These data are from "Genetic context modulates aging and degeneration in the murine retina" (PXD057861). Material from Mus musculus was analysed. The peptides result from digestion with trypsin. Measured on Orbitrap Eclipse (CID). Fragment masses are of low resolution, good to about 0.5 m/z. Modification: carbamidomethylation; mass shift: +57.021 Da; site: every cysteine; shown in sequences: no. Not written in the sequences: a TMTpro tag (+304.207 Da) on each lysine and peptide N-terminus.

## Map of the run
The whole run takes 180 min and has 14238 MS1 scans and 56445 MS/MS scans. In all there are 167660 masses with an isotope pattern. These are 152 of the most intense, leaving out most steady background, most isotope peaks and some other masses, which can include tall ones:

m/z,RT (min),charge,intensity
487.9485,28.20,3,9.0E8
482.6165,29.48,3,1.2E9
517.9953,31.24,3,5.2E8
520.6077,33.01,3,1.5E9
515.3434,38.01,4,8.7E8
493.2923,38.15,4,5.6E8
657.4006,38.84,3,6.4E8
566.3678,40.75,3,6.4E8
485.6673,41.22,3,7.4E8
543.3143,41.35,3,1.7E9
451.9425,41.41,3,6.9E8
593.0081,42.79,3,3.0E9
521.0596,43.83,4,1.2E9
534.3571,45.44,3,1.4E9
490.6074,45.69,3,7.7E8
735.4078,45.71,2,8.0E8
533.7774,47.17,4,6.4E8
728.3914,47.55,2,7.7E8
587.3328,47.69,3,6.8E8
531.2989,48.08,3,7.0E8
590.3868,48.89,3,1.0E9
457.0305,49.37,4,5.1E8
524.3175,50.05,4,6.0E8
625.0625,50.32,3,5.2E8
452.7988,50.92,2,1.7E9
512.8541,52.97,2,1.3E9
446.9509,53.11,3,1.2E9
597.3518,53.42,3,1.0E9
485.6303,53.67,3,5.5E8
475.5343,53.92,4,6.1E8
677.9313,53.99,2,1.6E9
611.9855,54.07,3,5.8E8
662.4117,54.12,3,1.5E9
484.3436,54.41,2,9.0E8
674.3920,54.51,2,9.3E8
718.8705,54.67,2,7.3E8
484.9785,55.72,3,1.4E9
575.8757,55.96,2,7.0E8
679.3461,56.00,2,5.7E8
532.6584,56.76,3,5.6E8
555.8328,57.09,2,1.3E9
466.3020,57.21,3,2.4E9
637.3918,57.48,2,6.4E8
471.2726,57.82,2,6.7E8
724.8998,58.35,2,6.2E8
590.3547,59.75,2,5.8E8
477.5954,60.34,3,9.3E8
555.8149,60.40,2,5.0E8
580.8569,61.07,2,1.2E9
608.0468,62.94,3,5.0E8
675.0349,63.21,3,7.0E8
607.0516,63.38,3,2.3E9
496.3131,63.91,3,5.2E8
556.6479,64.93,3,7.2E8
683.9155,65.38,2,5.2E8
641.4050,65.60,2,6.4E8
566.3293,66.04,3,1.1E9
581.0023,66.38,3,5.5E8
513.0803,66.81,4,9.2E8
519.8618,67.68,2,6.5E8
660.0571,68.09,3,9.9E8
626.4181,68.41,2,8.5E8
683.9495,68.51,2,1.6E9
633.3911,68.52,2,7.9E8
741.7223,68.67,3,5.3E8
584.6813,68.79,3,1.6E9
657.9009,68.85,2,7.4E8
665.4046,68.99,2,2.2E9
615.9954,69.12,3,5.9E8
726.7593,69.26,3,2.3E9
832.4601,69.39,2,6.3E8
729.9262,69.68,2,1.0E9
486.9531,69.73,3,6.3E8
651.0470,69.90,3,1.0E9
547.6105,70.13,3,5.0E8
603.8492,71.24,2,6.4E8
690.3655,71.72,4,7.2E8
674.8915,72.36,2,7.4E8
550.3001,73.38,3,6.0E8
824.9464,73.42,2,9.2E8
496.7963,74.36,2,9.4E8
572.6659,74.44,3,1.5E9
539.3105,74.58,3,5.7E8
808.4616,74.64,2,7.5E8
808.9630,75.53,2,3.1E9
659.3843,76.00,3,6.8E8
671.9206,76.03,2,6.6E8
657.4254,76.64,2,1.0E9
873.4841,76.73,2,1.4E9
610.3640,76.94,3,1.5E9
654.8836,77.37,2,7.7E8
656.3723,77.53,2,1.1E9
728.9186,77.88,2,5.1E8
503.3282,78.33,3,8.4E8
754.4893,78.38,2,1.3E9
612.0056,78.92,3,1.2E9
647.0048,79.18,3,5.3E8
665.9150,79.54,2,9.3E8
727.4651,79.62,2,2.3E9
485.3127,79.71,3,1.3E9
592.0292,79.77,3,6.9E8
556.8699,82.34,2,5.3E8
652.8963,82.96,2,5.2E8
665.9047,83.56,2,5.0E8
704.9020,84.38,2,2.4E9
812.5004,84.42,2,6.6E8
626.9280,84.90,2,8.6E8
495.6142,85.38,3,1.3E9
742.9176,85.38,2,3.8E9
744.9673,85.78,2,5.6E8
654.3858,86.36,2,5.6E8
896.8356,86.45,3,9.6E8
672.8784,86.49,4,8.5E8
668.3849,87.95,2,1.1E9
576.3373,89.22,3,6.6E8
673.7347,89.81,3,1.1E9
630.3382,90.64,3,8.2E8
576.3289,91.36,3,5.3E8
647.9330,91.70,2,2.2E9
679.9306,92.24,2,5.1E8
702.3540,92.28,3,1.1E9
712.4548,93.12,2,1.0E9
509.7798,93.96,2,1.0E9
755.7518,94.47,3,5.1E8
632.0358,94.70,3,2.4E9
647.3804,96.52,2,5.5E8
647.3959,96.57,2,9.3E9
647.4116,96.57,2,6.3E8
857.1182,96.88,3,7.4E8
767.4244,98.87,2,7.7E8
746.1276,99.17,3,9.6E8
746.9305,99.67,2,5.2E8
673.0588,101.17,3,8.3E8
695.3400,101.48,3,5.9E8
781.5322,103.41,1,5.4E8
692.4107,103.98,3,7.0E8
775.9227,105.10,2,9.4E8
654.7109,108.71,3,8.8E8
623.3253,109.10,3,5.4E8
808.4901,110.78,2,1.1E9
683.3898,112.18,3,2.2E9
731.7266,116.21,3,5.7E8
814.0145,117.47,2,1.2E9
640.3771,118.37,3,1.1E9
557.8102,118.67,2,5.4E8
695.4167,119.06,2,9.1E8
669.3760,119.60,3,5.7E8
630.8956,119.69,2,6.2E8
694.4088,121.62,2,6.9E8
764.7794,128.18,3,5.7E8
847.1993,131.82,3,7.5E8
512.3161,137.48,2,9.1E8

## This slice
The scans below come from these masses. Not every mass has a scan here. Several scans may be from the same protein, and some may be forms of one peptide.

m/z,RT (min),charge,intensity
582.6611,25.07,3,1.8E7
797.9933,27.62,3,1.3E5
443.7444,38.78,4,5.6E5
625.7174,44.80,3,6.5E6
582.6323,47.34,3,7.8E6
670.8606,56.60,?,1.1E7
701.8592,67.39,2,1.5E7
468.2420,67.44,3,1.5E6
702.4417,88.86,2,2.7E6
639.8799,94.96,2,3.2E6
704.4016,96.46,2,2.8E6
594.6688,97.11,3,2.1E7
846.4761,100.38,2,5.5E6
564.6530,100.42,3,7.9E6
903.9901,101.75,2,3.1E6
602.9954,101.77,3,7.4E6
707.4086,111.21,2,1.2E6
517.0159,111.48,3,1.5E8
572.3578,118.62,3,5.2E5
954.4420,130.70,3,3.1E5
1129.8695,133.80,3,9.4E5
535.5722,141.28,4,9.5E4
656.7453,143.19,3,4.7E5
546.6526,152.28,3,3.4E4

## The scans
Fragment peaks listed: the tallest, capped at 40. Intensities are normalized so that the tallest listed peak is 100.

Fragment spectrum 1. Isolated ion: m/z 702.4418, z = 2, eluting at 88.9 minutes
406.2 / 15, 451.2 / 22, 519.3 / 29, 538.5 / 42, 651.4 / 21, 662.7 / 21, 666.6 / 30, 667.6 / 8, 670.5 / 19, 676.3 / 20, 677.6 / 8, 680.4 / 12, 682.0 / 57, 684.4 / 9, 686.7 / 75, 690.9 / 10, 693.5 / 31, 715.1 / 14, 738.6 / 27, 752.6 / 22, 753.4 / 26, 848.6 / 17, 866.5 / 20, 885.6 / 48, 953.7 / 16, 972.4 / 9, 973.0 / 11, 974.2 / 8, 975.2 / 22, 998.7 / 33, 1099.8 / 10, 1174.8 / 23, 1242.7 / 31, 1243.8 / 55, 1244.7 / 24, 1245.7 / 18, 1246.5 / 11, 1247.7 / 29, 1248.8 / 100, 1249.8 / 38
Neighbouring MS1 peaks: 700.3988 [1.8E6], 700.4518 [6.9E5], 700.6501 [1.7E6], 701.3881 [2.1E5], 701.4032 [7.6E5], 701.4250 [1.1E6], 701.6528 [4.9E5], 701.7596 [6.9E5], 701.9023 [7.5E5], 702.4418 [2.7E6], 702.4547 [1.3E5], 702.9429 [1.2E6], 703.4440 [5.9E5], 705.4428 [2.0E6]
Assignments: 451.2 [y1 +K], 538.5 [y2 +S], 651.4 [y3 +I], 738.6 [y4 +S], 885.6 [y5 +F], 998.7 [y6 +I], 406.2 [b1 +T], 519.3 [b2 +I], 666.6 [b3 +F], 753.4 [b4 +S], 866.5 [b5 +I], 953.7 [b6 +S], 848.6 [b5-H2O], 693.5 [parent-H2O^2], 667.6 [b3 iso1]
Possible sequences:
1) TIFSISK: 0.99
From: Dynamin-like GTPase OPA1, mitochondrial (Opa1, P58281)

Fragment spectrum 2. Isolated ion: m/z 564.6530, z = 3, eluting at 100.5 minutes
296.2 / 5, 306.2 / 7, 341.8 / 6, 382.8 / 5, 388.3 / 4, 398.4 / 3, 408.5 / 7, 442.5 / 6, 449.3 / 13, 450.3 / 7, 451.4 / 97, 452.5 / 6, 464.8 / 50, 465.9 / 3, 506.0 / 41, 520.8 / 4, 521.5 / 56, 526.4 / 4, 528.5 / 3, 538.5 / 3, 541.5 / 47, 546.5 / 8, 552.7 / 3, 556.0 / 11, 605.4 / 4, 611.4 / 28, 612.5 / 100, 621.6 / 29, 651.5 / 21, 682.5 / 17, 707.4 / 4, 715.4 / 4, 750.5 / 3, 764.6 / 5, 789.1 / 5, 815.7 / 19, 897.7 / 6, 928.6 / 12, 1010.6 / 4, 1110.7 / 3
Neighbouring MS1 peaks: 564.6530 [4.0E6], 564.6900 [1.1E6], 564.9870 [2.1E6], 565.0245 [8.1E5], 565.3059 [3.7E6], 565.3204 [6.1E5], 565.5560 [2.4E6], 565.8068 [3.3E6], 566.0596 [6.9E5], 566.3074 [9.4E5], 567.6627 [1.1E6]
Assignments: 451.4 [y1 +K], 611.4 [y2 +C], 306.2 [y2^2], 682.5 [y3 +A], 341.8 [y3^2], 398.4 [y4^2 +L], 750.5 [b4], 897.7 [b5 +F], 449.3 [b5^2], 1010.6 [b6 +L], 506.0 [b6^2], 541.5 [b7^2 +A], 621.6 [b8^2 +C], 612.5 [b8-H2O^2], 452.5 [y1 iso1]
Possible sequences:
1) SFPNFLACK: 0.99
From: NADH dehydrogenase [ubiquinone] 1 beta subcomplex subunit 7 (Ndufb7, Q9CR61)

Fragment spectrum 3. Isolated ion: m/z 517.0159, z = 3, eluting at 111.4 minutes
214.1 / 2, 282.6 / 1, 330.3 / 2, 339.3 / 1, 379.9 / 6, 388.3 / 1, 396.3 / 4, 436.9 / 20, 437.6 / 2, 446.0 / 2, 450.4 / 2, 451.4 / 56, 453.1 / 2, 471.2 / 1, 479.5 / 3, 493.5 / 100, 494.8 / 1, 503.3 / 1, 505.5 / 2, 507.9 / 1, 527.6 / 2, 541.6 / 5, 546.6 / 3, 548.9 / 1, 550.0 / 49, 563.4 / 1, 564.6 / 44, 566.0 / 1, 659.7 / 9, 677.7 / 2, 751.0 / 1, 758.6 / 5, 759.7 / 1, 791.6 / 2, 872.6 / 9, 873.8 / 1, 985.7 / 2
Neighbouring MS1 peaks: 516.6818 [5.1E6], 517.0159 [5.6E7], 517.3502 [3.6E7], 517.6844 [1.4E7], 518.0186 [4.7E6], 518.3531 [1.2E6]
Assignments: 451.4 [y1 +K], 564.6 [y2 +L], 677.7 [y3 +I], 791.6 [y4 +N], 396.3 [y4^2], 758.6 [b4], 379.9 [b4^2], 872.6 [b5 +N], 436.9 [b5^2], 985.7 [b6 +I], 493.5 [b6^2], 550.0 [b7^2 +L], 659.7 [y3-H2O], 759.7 [b4 iso1], 873.8 [b5 iso1]
Possible sequences:
1) LLVQNILK: 0.95
From: Ephexin-1 (Ngef, Q8CHT1)

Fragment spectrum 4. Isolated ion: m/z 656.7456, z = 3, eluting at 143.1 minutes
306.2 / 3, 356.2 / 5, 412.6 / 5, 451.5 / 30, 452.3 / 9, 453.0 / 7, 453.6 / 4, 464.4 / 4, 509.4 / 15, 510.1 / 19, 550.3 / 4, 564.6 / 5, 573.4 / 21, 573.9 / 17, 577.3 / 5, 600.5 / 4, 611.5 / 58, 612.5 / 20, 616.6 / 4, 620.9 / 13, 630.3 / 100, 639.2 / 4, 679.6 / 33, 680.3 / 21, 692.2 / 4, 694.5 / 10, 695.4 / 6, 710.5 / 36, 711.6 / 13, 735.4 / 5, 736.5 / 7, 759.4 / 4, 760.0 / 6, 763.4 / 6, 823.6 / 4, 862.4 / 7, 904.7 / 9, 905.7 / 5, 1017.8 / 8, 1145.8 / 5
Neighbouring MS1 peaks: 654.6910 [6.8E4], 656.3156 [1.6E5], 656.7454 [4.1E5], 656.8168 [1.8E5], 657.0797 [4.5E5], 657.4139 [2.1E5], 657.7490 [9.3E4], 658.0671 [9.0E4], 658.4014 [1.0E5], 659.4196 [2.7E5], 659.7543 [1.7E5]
Assignments: 451.5 [y1 +K], 611.5 [y2 +C], 710.5 [y3 +V], 823.6 [y4 +I], 412.6 [y4^2], 694.5 [b3 +LLY], 904.7 [b5 +PL], 453.0 [b5^2], 1017.8 [b6 +L], 509.4 [b6^2], 1145.8 [b7 +Q], 573.4 [b7^2], 630.3 [b8^2 +I], 679.6 [b9^2 +V], 564.6 [b7-H2O^2], 620.9 [b8-H2O^2], 452.3 [y1 iso1], 612.5 [y2 iso1], 695.4 [b3 iso1], 711.6 [y3 iso1], 905.7 [b5 iso1]
Possible sequences:
1) LLYPLLQIVCK: 0.99
From: Importin-4 (Ipo4, Q8VI75)

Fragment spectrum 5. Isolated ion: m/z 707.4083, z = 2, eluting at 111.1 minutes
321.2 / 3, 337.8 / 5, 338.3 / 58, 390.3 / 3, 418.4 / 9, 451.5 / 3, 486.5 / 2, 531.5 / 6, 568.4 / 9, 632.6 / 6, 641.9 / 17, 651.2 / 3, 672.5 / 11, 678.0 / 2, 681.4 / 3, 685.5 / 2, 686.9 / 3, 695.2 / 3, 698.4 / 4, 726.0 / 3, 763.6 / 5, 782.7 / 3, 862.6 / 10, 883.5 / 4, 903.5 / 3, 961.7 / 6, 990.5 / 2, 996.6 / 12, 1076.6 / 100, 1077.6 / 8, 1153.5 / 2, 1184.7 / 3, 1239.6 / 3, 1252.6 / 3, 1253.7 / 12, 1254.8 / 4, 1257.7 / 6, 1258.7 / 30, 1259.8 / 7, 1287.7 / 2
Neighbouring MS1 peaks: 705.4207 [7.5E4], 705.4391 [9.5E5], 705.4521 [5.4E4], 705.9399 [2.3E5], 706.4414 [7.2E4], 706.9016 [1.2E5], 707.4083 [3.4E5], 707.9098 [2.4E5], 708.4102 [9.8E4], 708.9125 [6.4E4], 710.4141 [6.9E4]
Assignments: 338.3 [y2 +YR], 883.5 [y7], 996.6 [y8 +L], 418.4 [b1 +L], 531.5 [b2 +L], 632.6 [b3 +T], 763.6 [b4 +M], 862.6 [b5 +V], 961.7 [b6 +V], 1076.6 [b7 +D], 1239.6 [b8 +Y], 321.2 [y2-NH3], 390.3 [a1], 1077.6 [b7 iso1]
Possible sequences:
1) LLTMVVDYR: 0.99
From: Astrocytic phosphoprotein PEA-15 (Pea15, Q62048)

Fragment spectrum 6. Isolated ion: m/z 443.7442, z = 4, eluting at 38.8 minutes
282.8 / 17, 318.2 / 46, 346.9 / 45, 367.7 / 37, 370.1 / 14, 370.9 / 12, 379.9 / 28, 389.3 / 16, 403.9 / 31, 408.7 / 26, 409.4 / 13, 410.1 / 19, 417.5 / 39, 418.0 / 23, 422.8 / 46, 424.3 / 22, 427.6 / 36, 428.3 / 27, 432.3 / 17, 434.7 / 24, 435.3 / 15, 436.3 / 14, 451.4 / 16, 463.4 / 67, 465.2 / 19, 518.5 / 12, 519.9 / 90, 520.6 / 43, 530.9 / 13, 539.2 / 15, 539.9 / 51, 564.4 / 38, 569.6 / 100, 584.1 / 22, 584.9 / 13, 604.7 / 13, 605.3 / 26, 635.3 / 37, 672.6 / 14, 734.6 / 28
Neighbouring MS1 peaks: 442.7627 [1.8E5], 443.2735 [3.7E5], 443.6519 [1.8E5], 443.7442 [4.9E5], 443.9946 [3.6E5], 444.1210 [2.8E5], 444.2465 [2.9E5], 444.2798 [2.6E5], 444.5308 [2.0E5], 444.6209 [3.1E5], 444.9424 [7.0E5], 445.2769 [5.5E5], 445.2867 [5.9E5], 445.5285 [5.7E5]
Assignments: 370.1 [y6^2], 427.6 [y7^2 +D], 463.4 [y8^2 +A], 519.9 [y9^2 +I], 346.9 [y9^3], 569.6 [y10^2 +V], 605.3 [y11^2 +A], 403.9 [y11^3], 465.2 [b1 +C], 564.4 [b2 +V], 635.3 [b3 +A], 734.6 [b4 +V]
Possible sequences:
1) CVAVIADSRPHSR: 0.99
From: 5,6-dihydroxyindole-2-carboxylic acid oxidase (Tyrp1, P07147)

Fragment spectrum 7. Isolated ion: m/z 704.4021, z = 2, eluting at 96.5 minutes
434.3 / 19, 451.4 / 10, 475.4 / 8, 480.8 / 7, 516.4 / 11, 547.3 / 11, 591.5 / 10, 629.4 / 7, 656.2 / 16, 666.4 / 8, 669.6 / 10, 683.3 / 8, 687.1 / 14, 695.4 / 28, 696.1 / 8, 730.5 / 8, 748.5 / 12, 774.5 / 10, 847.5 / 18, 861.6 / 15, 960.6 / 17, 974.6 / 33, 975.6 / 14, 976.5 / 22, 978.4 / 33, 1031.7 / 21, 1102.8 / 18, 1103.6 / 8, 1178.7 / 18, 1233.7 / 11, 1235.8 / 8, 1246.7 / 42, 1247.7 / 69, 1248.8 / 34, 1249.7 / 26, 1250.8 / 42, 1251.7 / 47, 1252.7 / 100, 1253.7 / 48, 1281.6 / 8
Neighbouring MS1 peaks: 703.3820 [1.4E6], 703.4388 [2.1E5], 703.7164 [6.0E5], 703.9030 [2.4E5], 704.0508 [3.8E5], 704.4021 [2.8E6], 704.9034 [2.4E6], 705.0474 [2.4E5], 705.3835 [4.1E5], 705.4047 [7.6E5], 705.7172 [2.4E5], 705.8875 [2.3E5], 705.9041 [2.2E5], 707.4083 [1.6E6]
Assignments: 774.5 [y7], 861.6 [y8 +S], 974.6 [y9 +L], 434.3 [b1 +E], 547.3 [b2 +L], 748.5 [b4 +SN], 847.5 [b5 +V], 960.6 [b6 +L], 1031.7 [b7 +A], 1102.8 [b8 +A], 1233.7 [b9 +M], 730.5 [b4-H2O], 695.4 [parent-H2O^2], 975.6 [y9 iso1], 1103.6 [b8 iso1]
Possible sequences:
1) ELSNVLAAMR: 0.99
From: Large ribosomal subunit protein eL36 (Rpl36, P47964)

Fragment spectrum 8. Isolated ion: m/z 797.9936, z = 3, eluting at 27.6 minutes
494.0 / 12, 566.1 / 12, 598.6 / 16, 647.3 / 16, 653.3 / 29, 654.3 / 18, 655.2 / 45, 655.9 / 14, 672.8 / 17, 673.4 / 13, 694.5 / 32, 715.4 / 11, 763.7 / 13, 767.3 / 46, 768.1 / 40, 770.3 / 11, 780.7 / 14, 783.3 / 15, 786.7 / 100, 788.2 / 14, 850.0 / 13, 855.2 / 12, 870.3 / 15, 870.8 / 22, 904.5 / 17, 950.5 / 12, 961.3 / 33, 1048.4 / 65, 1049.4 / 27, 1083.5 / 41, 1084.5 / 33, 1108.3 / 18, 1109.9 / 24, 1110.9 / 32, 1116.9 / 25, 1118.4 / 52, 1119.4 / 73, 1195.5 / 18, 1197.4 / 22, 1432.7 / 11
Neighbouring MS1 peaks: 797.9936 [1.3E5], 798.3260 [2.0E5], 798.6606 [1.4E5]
Assignments: 653.3 [y5], 767.3 [y6 +N], 904.5 [y7 +H], 961.3 [y8 +G], 1048.4 [y9 +S], 1195.5 [y10 +F], 598.6 [y10^2], 655.2 [y11^2 +N], 850.0 [y14^2 +CND], 694.5 [b3 +TCQ], 1083.5 [b6 +CND], 1197.4 [b7 +N], 672.8 [b8^2 +F], 870.8 [b12^2], 1109.9 [b16^2], 950.5 [b13^2 or b5-H2O], 1049.4 [y9 iso1], 1084.5 [b6 iso1]
Possible sequences:
1) TCQCNDNFSGHNCGTCR: 0.99
From: 5,6-dihydroxyindole-2-carboxylic acid oxidase (Tyrp1, P07147)

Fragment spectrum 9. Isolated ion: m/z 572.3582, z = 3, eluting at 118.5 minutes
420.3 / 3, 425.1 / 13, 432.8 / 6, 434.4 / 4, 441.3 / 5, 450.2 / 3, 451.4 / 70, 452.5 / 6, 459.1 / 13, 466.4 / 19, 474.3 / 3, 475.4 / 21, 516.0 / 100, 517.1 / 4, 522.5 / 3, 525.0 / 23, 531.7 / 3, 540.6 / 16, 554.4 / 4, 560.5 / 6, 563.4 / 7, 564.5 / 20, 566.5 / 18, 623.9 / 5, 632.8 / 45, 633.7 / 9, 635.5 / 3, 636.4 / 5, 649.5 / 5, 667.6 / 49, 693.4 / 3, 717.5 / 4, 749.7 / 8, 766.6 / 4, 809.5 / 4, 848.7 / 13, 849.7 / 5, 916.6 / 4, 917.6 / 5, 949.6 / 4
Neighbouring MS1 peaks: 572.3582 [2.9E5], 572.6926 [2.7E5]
Assignments: 451.4 [y1 +K], 566.5 [y2 +D], 667.6 [y3 +T], 766.6 [y4 +V], 540.6 [y7^2 +LVT], 636.4 [b3 +FLA], 749.7 [b4 +L], 848.7 [b5 +V], 425.1 [b5^2], 525.0 [b7^2 +TV], 649.5 [y3-H2O], 466.4 [b6-H2O^2], 516.0 [b7-H2O^2], 632.8 [y9^2 or b9^2], 849.7 [b5 iso1]
Possible sequences:
1) FLALVTVTDK: 0.99
From: PNMA family member 8B (Pnma8b, G3X9N3)

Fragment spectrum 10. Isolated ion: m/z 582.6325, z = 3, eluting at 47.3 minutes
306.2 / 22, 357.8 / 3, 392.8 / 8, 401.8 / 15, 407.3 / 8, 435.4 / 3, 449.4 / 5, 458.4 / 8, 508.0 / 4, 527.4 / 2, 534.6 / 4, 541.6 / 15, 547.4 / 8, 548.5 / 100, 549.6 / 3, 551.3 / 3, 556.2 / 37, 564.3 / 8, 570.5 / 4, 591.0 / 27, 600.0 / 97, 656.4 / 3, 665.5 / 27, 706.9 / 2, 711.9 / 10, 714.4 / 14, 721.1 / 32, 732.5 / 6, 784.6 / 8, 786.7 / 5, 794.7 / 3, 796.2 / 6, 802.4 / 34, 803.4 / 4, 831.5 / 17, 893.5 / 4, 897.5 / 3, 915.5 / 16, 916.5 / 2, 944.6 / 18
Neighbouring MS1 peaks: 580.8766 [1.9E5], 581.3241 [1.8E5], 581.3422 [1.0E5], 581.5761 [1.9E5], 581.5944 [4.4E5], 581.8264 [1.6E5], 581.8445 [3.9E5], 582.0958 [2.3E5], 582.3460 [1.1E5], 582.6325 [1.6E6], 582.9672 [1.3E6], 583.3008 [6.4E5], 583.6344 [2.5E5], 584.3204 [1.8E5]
Assignments: 306.2 [y2 +MR], 435.4 [y3 +E], 564.3 [y4 +E], 665.5 [y5 +T], 802.4 [y6 +H], 401.8 [y6^2], 915.5 [y7 +L], 458.4 [y7^2], 508.0 [y8^2 +V], 551.3 [y9^2 +S], 600.0 [y10^2 +P], 548.5 [b2 +QD], 732.5 [b4 +PS], 831.5 [b5 +V], 944.6 [b6 +L], 541.6 [b7^2 +H], 656.4 [b9^2 +TE], 721.1 [b10^2 +E], 392.8 [y6-H2O^2], 897.5 [y7-H2O], 591.0 [y10-H2O^2], 714.4 [b4-H2O], 711.9 [b10-H2O^2], 549.6 [b2 iso1], 803.4 [y6 iso1], 916.5 [y7 iso1]
Possible sequences:
1) QDPSVLHTEEMR: 0.99
From: Hsc70-interacting protein (St13, Q99L47)

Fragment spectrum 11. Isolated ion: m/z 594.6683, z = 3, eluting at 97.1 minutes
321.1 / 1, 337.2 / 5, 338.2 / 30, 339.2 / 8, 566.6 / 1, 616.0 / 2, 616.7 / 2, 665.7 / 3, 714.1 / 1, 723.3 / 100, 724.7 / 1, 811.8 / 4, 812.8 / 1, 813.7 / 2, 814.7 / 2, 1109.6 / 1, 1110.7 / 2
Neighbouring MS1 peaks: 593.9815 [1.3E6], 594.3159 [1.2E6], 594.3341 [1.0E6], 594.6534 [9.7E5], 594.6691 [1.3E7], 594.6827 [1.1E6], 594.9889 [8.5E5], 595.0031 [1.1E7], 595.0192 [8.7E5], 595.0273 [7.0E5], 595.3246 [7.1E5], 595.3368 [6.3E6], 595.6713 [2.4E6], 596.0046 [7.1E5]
Assignments: 338.2 [y2 +YR], 1109.6 [y9], 337.2 [b3^2 +RPD], 665.7 [b9^2], 723.3 [b10^2 +D]
Possible sequences:
1) RPDLLTMVVDYR: 0.90
From: Astrocytic phosphoprotein PEA-15 (Pea15, Q62048)

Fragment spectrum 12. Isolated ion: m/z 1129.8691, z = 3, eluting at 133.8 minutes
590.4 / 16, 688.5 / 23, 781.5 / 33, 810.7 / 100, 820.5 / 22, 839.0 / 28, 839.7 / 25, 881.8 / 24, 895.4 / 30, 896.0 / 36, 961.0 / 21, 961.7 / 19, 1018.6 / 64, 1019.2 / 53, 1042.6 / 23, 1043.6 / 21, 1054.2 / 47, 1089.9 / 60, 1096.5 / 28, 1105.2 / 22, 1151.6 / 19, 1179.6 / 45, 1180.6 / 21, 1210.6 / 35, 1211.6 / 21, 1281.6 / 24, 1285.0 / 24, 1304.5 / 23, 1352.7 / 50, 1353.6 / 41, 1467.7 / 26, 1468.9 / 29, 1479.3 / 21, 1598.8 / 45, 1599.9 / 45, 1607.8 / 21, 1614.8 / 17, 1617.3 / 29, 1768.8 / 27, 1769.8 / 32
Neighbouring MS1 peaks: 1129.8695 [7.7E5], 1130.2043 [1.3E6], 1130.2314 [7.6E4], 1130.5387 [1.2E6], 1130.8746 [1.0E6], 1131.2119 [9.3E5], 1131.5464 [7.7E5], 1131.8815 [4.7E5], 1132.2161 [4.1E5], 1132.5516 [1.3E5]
Assignments: 820.5 [y6], 1096.5 [y8 +FE], 1210.6 [y9 +N], 1281.6 [y10 +A], 1352.7 [y11 +A], 1467.7 [y12 +D], 1598.8 [y13 +M], 1768.8 [y15 +GI], 1105.2 [y19^2], 1304.5 [y22^2 +CTH], 1468.9 [y25^2 +TLD], 781.5 [b4], 1042.6 [b6 +CT], 1179.6 [b7 +H], 590.4 [b7^2], 688.5 [b9^2 +PV], 839.0 [b12^2 +EDG], 895.4 [b13^2 +I], 961.0 [b14^2 +M], 1018.6 [b15^2 +D], 1054.2 [b16^2 +A], 1089.9 [b17^2 +A], 1285.0 [b20^2 +NFE], 1151.6 [a7], 810.7 [b11^2 or y21-H2O^3], 1180.6 [b7 iso1], 1211.6 [y9 iso1], 1353.6 [y11 iso1], 1599.9 [y13 iso1], 1769.8 [y15 iso1]
Possible sequences:
1) FTLDCTHPVEDGIMDAANFEQFLQER: 0.99
From: Large ribosomal subunit protein eL22 (Rpl22, P67984)

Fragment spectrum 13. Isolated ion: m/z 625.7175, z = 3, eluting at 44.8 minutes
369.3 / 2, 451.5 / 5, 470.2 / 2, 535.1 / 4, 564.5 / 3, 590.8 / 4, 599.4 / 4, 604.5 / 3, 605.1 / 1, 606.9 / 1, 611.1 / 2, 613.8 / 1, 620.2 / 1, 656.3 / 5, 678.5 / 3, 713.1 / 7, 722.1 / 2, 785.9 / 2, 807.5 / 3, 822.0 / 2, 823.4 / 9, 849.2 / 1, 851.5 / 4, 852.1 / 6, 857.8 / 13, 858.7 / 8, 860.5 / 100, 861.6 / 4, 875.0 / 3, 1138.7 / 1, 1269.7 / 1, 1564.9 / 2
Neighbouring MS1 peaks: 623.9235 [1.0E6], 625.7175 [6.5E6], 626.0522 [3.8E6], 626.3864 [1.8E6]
Assignments: 451.5 [y1 +K], 564.5 [y2 +I], 678.5 [y3 +N], 807.5 [y4 +E], 1138.7 [y7 +TTE], 369.3 [b1^2 +K], 535.1 [b4^2 +TTE], 599.4 [b5^2 +E], 656.3 [b6^2 +N], 713.1 [b7^2 +I]
Possible sequences:
1) KTTEENIK: 0.99
From: Hsc70-interacting protein (St13, Q99L47)

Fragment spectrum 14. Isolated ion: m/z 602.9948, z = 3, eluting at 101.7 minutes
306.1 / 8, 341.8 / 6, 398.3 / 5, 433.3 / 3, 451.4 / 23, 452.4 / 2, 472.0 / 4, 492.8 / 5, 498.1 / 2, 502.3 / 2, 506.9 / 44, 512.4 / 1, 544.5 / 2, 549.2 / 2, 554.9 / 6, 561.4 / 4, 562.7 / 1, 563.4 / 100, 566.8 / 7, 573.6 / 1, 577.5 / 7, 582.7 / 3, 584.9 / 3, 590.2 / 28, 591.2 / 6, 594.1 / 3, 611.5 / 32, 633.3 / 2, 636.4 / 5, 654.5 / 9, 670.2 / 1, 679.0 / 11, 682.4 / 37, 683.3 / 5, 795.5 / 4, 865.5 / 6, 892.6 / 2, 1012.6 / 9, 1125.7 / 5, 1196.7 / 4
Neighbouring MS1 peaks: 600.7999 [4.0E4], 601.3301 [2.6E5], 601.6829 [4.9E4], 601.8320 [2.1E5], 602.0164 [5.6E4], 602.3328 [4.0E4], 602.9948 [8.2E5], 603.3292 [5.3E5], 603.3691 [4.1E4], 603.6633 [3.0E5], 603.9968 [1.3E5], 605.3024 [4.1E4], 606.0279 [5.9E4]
Relative to scan 2, this peptide measures about 115.03 Da heavier. Recurring here: that scan's y1, y2, y2^2, y3, y3^2 and y4^2. Moved by the same mass, divided by the ion's charge: that scan's b4 to 865.5 (b5 here), b5 to 1012.6 (b6 here), b5^2 to 506.9 (b6^2 here), b6 to 1125.7 (b7 here), b6^2 to 563.4 (b7^2 here).
Assignments: 451.4 [y1 +K], 611.5 [y2 +C], 306.1 [y2^2], 682.4 [y3 +A], 341.8 [y3^2], 795.5 [y4 +L], 398.3 [y4^2], 472.0 [y5^2 +F], 577.5 [y7^2 +PN], 654.5 [b3 +DSF], 865.5 [b5 +PN], 1012.6 [b6 +F], 506.9 [b6^2], 1125.7 [b7 +L], 563.4 [b7^2], 1196.7 [b8 +A], 679.0 [b9^2 +C], 636.4 [b3-H2O], 590.2 [b8-H2O^2 or b8-NH3^2], 452.4 [y1 iso1], 683.3 [y3 iso1]
Possible sequences:
1) DSFPNFLACK: 0.99
From: NADH dehydrogenase [ubiquinone] 1 beta subcomplex subunit 7 (Ndufb7, Q9CR61)

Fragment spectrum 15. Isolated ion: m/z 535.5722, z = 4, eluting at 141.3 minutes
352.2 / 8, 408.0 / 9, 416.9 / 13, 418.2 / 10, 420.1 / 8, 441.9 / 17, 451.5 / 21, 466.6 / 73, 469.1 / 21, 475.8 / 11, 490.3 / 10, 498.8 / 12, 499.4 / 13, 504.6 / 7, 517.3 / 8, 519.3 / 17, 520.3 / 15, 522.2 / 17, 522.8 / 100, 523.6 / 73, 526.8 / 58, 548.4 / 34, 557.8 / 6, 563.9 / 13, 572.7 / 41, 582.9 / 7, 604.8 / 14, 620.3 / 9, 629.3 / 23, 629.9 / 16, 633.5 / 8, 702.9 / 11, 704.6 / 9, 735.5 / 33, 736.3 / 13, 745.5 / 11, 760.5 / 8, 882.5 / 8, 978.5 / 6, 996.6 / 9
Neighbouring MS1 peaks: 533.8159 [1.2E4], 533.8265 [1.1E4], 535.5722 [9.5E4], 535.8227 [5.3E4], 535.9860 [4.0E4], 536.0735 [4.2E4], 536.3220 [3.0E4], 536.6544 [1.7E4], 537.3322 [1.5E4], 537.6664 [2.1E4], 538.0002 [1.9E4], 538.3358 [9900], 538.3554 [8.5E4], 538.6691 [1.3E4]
Assignments: 451.5 [y1 +K], 633.5 [y3 +LS(-18.01)], 704.6 [y4 +A], 416.9 [y5^2 +Q], 466.6 [y6^2 +V], 522.8 [y7^2 +I], 572.7 [y8^2 +V], 629.3 [y9^2 +N], 702.9 [y10^2 +F], 760.5 [y11^2 +D], 418.2 [b1 +L], 519.3 [b2 +T], 620.3 [b3 +T], 735.5 [b4 +D], 882.5 [b5 +F], 996.6 [b6 +N], 548.4 [b7^2 +V], 604.8 [b8^2 +I], 978.5 [b6-H2O], 736.3 [b4 iso1]
Possible sequences:
1) LTTDFNVIVQALS(-18.01)K: 0.90
From: Lupus La protein homolog (Ssb, P32067)

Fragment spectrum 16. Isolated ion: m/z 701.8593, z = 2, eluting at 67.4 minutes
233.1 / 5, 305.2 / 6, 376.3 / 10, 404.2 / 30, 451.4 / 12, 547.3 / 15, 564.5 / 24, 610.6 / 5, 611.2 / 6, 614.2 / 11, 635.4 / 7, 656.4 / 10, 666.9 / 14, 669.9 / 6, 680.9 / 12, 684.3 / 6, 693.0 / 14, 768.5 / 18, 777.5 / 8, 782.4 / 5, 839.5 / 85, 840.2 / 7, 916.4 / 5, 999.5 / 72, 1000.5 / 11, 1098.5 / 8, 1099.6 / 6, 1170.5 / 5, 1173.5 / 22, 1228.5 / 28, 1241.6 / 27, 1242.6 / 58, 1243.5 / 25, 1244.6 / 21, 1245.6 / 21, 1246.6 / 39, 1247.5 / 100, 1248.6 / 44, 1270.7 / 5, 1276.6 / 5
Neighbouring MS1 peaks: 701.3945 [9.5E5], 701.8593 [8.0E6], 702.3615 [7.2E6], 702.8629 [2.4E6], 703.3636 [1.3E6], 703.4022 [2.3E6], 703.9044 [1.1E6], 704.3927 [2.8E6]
Assignments: 635.4 [y5], 782.4 [y6 +F], 839.5 [y7 +G], 999.5 [y8 +C], 404.2 [b1 +V], 768.5 [b4 +CGF], 1228.5 [b8], 376.3 [a1], 547.3 [y4-NH3 or b2-NH3], 564.5 [b2 or y4], 693.0 [parent-H2O^2], 1000.5 [y8 iso1]
Possible sequences:
1) VCGFAPYER: 0.99
From: Large ribosomal subunit protein eL36 (Rpl36, P47964)

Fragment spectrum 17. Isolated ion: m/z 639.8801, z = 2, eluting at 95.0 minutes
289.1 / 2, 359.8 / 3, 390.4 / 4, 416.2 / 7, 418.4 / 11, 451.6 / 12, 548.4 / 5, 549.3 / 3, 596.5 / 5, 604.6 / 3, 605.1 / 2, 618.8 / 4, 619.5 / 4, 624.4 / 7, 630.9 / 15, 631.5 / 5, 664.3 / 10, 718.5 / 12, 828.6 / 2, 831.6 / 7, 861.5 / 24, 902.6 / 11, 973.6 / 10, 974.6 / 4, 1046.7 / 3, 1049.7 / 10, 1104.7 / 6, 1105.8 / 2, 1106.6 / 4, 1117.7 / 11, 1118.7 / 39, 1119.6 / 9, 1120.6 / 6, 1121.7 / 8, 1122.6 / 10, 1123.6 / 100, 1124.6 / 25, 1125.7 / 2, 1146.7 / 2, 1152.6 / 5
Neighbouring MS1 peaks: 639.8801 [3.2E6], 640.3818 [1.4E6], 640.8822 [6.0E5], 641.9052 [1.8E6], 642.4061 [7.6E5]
Relative to scan 7, the neutral mass is about 129.04 Da lighter. Shared peaks include that scan's y8. Moved by the same mass: that scan's b2 to 418.4 (b1 here), b4 to 619.5 (b3 here), b5 to 718.5 (b4 here), b6 to 831.6 (b5 here), b7 to 902.6 (b6 here).
Assignments: 861.5 [y8], 418.4 [b1 +L], 619.5 [b3 +SN], 718.5 [b4 +V], 831.6 [b5 +L], 902.6 [b6 +A], 973.6 [b7 +A], 1104.7 [b8 +M], 390.4 [a1], 630.9 [parent-H2O^2], 974.6 [b7 iso1], 1105.8 [b8 iso1]
Possible sequences:
1) LSNVLAAMR: 0.99
From: Large ribosomal subunit protein eL36 (Rpl36, P47964)

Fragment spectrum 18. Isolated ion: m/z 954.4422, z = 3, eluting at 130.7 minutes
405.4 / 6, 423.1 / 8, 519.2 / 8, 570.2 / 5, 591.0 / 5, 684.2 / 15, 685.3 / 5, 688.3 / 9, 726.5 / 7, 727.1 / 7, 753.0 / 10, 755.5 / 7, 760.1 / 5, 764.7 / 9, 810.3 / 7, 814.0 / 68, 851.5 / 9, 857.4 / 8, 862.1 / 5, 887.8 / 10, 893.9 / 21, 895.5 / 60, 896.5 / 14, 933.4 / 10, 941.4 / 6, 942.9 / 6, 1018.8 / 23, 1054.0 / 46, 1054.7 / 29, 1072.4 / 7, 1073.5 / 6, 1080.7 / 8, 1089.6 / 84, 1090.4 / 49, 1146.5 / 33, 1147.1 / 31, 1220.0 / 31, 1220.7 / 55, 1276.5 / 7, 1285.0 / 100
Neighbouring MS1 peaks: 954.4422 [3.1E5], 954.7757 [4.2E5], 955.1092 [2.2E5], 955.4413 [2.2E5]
Against scan 12, the neutral mass is about 526.28 Da lighter. The peaks in common include scan 12's b9^2, b13^2, b15^2, b16^2, b17^2 and b20^2. Moved by the same mass: scan 12's y8 to 570.2 (y4 here), y9 to 684.2 (y5 here), y10 to 755.5 (y6 here), y13 to 1072.4 (y9 here).
Assignments: 423.1 [y3 +EQF], 570.2 [y4 +F], 684.2 [y5 +N], 755.5 [y6 +A], 1072.4 [y9 +MDA], 1276.5 [b8], 688.3 [b9^2 +V], 753.0 [b10^2 +E], 810.3 [b11^2 +D], 895.5 [b13^2 +GI], 1018.8 [b15^2 +MD], 1054.0 [b16^2 +A], 1089.6 [b17^2 +A], 1146.5 [b18^2 +N], 1220.0 [b19^2 +F], 1285.0 [b20^2 +E], 1080.7 [b17-H2O^2], 685.3 [y5 iso1]
Possible sequences:
1) FTLDCTHPVEDGIMDAANFEQF: 0.99
From: Large ribosomal subunit protein eL22 (Rpl22, P67984)

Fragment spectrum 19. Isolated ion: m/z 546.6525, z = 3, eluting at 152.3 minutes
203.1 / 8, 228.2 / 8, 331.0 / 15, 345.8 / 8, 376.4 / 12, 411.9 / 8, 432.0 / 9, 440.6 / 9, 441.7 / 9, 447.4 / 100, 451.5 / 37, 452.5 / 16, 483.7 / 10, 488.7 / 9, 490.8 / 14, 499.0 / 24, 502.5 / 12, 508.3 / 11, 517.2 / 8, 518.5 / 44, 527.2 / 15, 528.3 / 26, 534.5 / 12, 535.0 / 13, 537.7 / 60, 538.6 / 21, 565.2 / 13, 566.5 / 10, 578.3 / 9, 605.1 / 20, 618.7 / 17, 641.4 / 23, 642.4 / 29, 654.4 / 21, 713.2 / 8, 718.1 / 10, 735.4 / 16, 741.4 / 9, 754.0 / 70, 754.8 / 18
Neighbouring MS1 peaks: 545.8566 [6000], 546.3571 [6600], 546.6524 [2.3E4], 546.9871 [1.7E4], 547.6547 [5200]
Compared with scan 15, the neutral mass is about 501.32 Da lighter. Shared peaks include that scan's b4 and b8^2. Moved by the same mass: scan 15's y4 to 203.1 (y2 here).
Assignments: 203.1 [y2 +AL], 331.0 [y3 +Q], 642.4 [y6 +VIV], 735.4 [b4], 499.0 [b6^2 +FN], 605.1 [b8^2 +VI], 654.4 [b9^2 +V], 754.0 [b11^2 +QA]
Possible sequences:
1) LTTDFNVIVQAL: 0.85
2) anything else: 0.15
From: Lupus La protein homolog (Ssb, P32067)

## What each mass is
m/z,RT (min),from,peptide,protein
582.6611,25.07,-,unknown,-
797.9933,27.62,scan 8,TCQCNDNFSGHNCGTCR,Tyrp1
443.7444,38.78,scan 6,CVAVIADSRPHSR,Tyrp1
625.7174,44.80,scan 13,KTTEENIK,St13
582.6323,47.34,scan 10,QDPSVLHTEEMR,St13
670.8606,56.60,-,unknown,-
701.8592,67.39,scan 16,VCGFAPYER,Rpl36
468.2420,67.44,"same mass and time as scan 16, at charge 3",VCGFAPYER,Rpl36
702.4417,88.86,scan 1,TIFSISK,Opa1
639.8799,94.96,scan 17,LSNVLAAMR,Rpl36
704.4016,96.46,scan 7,ELSNVLAAMR,Rpl36
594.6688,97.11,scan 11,RPDLLTMVVDYR,Pea15
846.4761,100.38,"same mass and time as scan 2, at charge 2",SFPNFLACK,Ndufb7
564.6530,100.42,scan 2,SFPNFLACK,Ndufb7
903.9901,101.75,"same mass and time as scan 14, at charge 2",DSFPNFLACK,Ndufb7
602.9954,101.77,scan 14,DSFPNFLACK,Ndufb7
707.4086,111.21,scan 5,LLTMVVDYR,Pea15
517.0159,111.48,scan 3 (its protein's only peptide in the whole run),LLVQNILK,Ngef (rests on one peptide)
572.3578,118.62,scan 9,FLALVTVTDK,Pnma8b
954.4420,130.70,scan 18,FTLDCTHPVEDGIMDAANFEQF,Rpl22
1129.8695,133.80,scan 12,FTLDCTHPVEDGIMDAANFEQFLQER,Rpl22
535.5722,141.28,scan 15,LTTDFNVIVQALS(-18.01)K,Ssb
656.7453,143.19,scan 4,LLYPLLQIVCK,Ipo4
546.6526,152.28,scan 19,LTTDFNVIVQAL,Ssb

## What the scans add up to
- Scans 2 and 14: 2 peptides of NADH dehydrogenase [ubiquinone] 1 beta subcomplex subunit 7 (Ndufb7, Q9CR61). These scans cover residues 72-81 of its 137 residues.
- Scans 5 and 11: 2 peptides of Astrocytic phosphoprotein PEA-15 (Pea15, Q62048). These scans cover residues 72-83 of its 130 residues.
- Scans 6 and 8: 2 peptides of 5,6-dihydroxyindole-2-carboxylic acid oxidase (Tyrp1, P07147). These scans cover residues 65-77 and 98-114 of its 537 residues.
- Scans 7, 16 and 17: 3 peptides of Large ribosomal subunit protein eL36 (Rpl36, P47964). These scans cover residues 47-55 and 89-98 of its 105 residues.
- Scans 10 and 13: 2 peptides of Hsc70-interacting protein (St13, Q99L47). These scans cover residues 18-29 and 62-69 of its 371 residues.
- Scans 12 and 18: 2 peptides of Large ribosomal subunit protein eL22 (Rpl22, P67984). These scans cover residues 21-46 of its 128 residues.
- Scans 15 and 19: 2 peptides of Lupus La protein homolog (Ssb, P32067). These scans cover residues 61-74 of its 415 residues.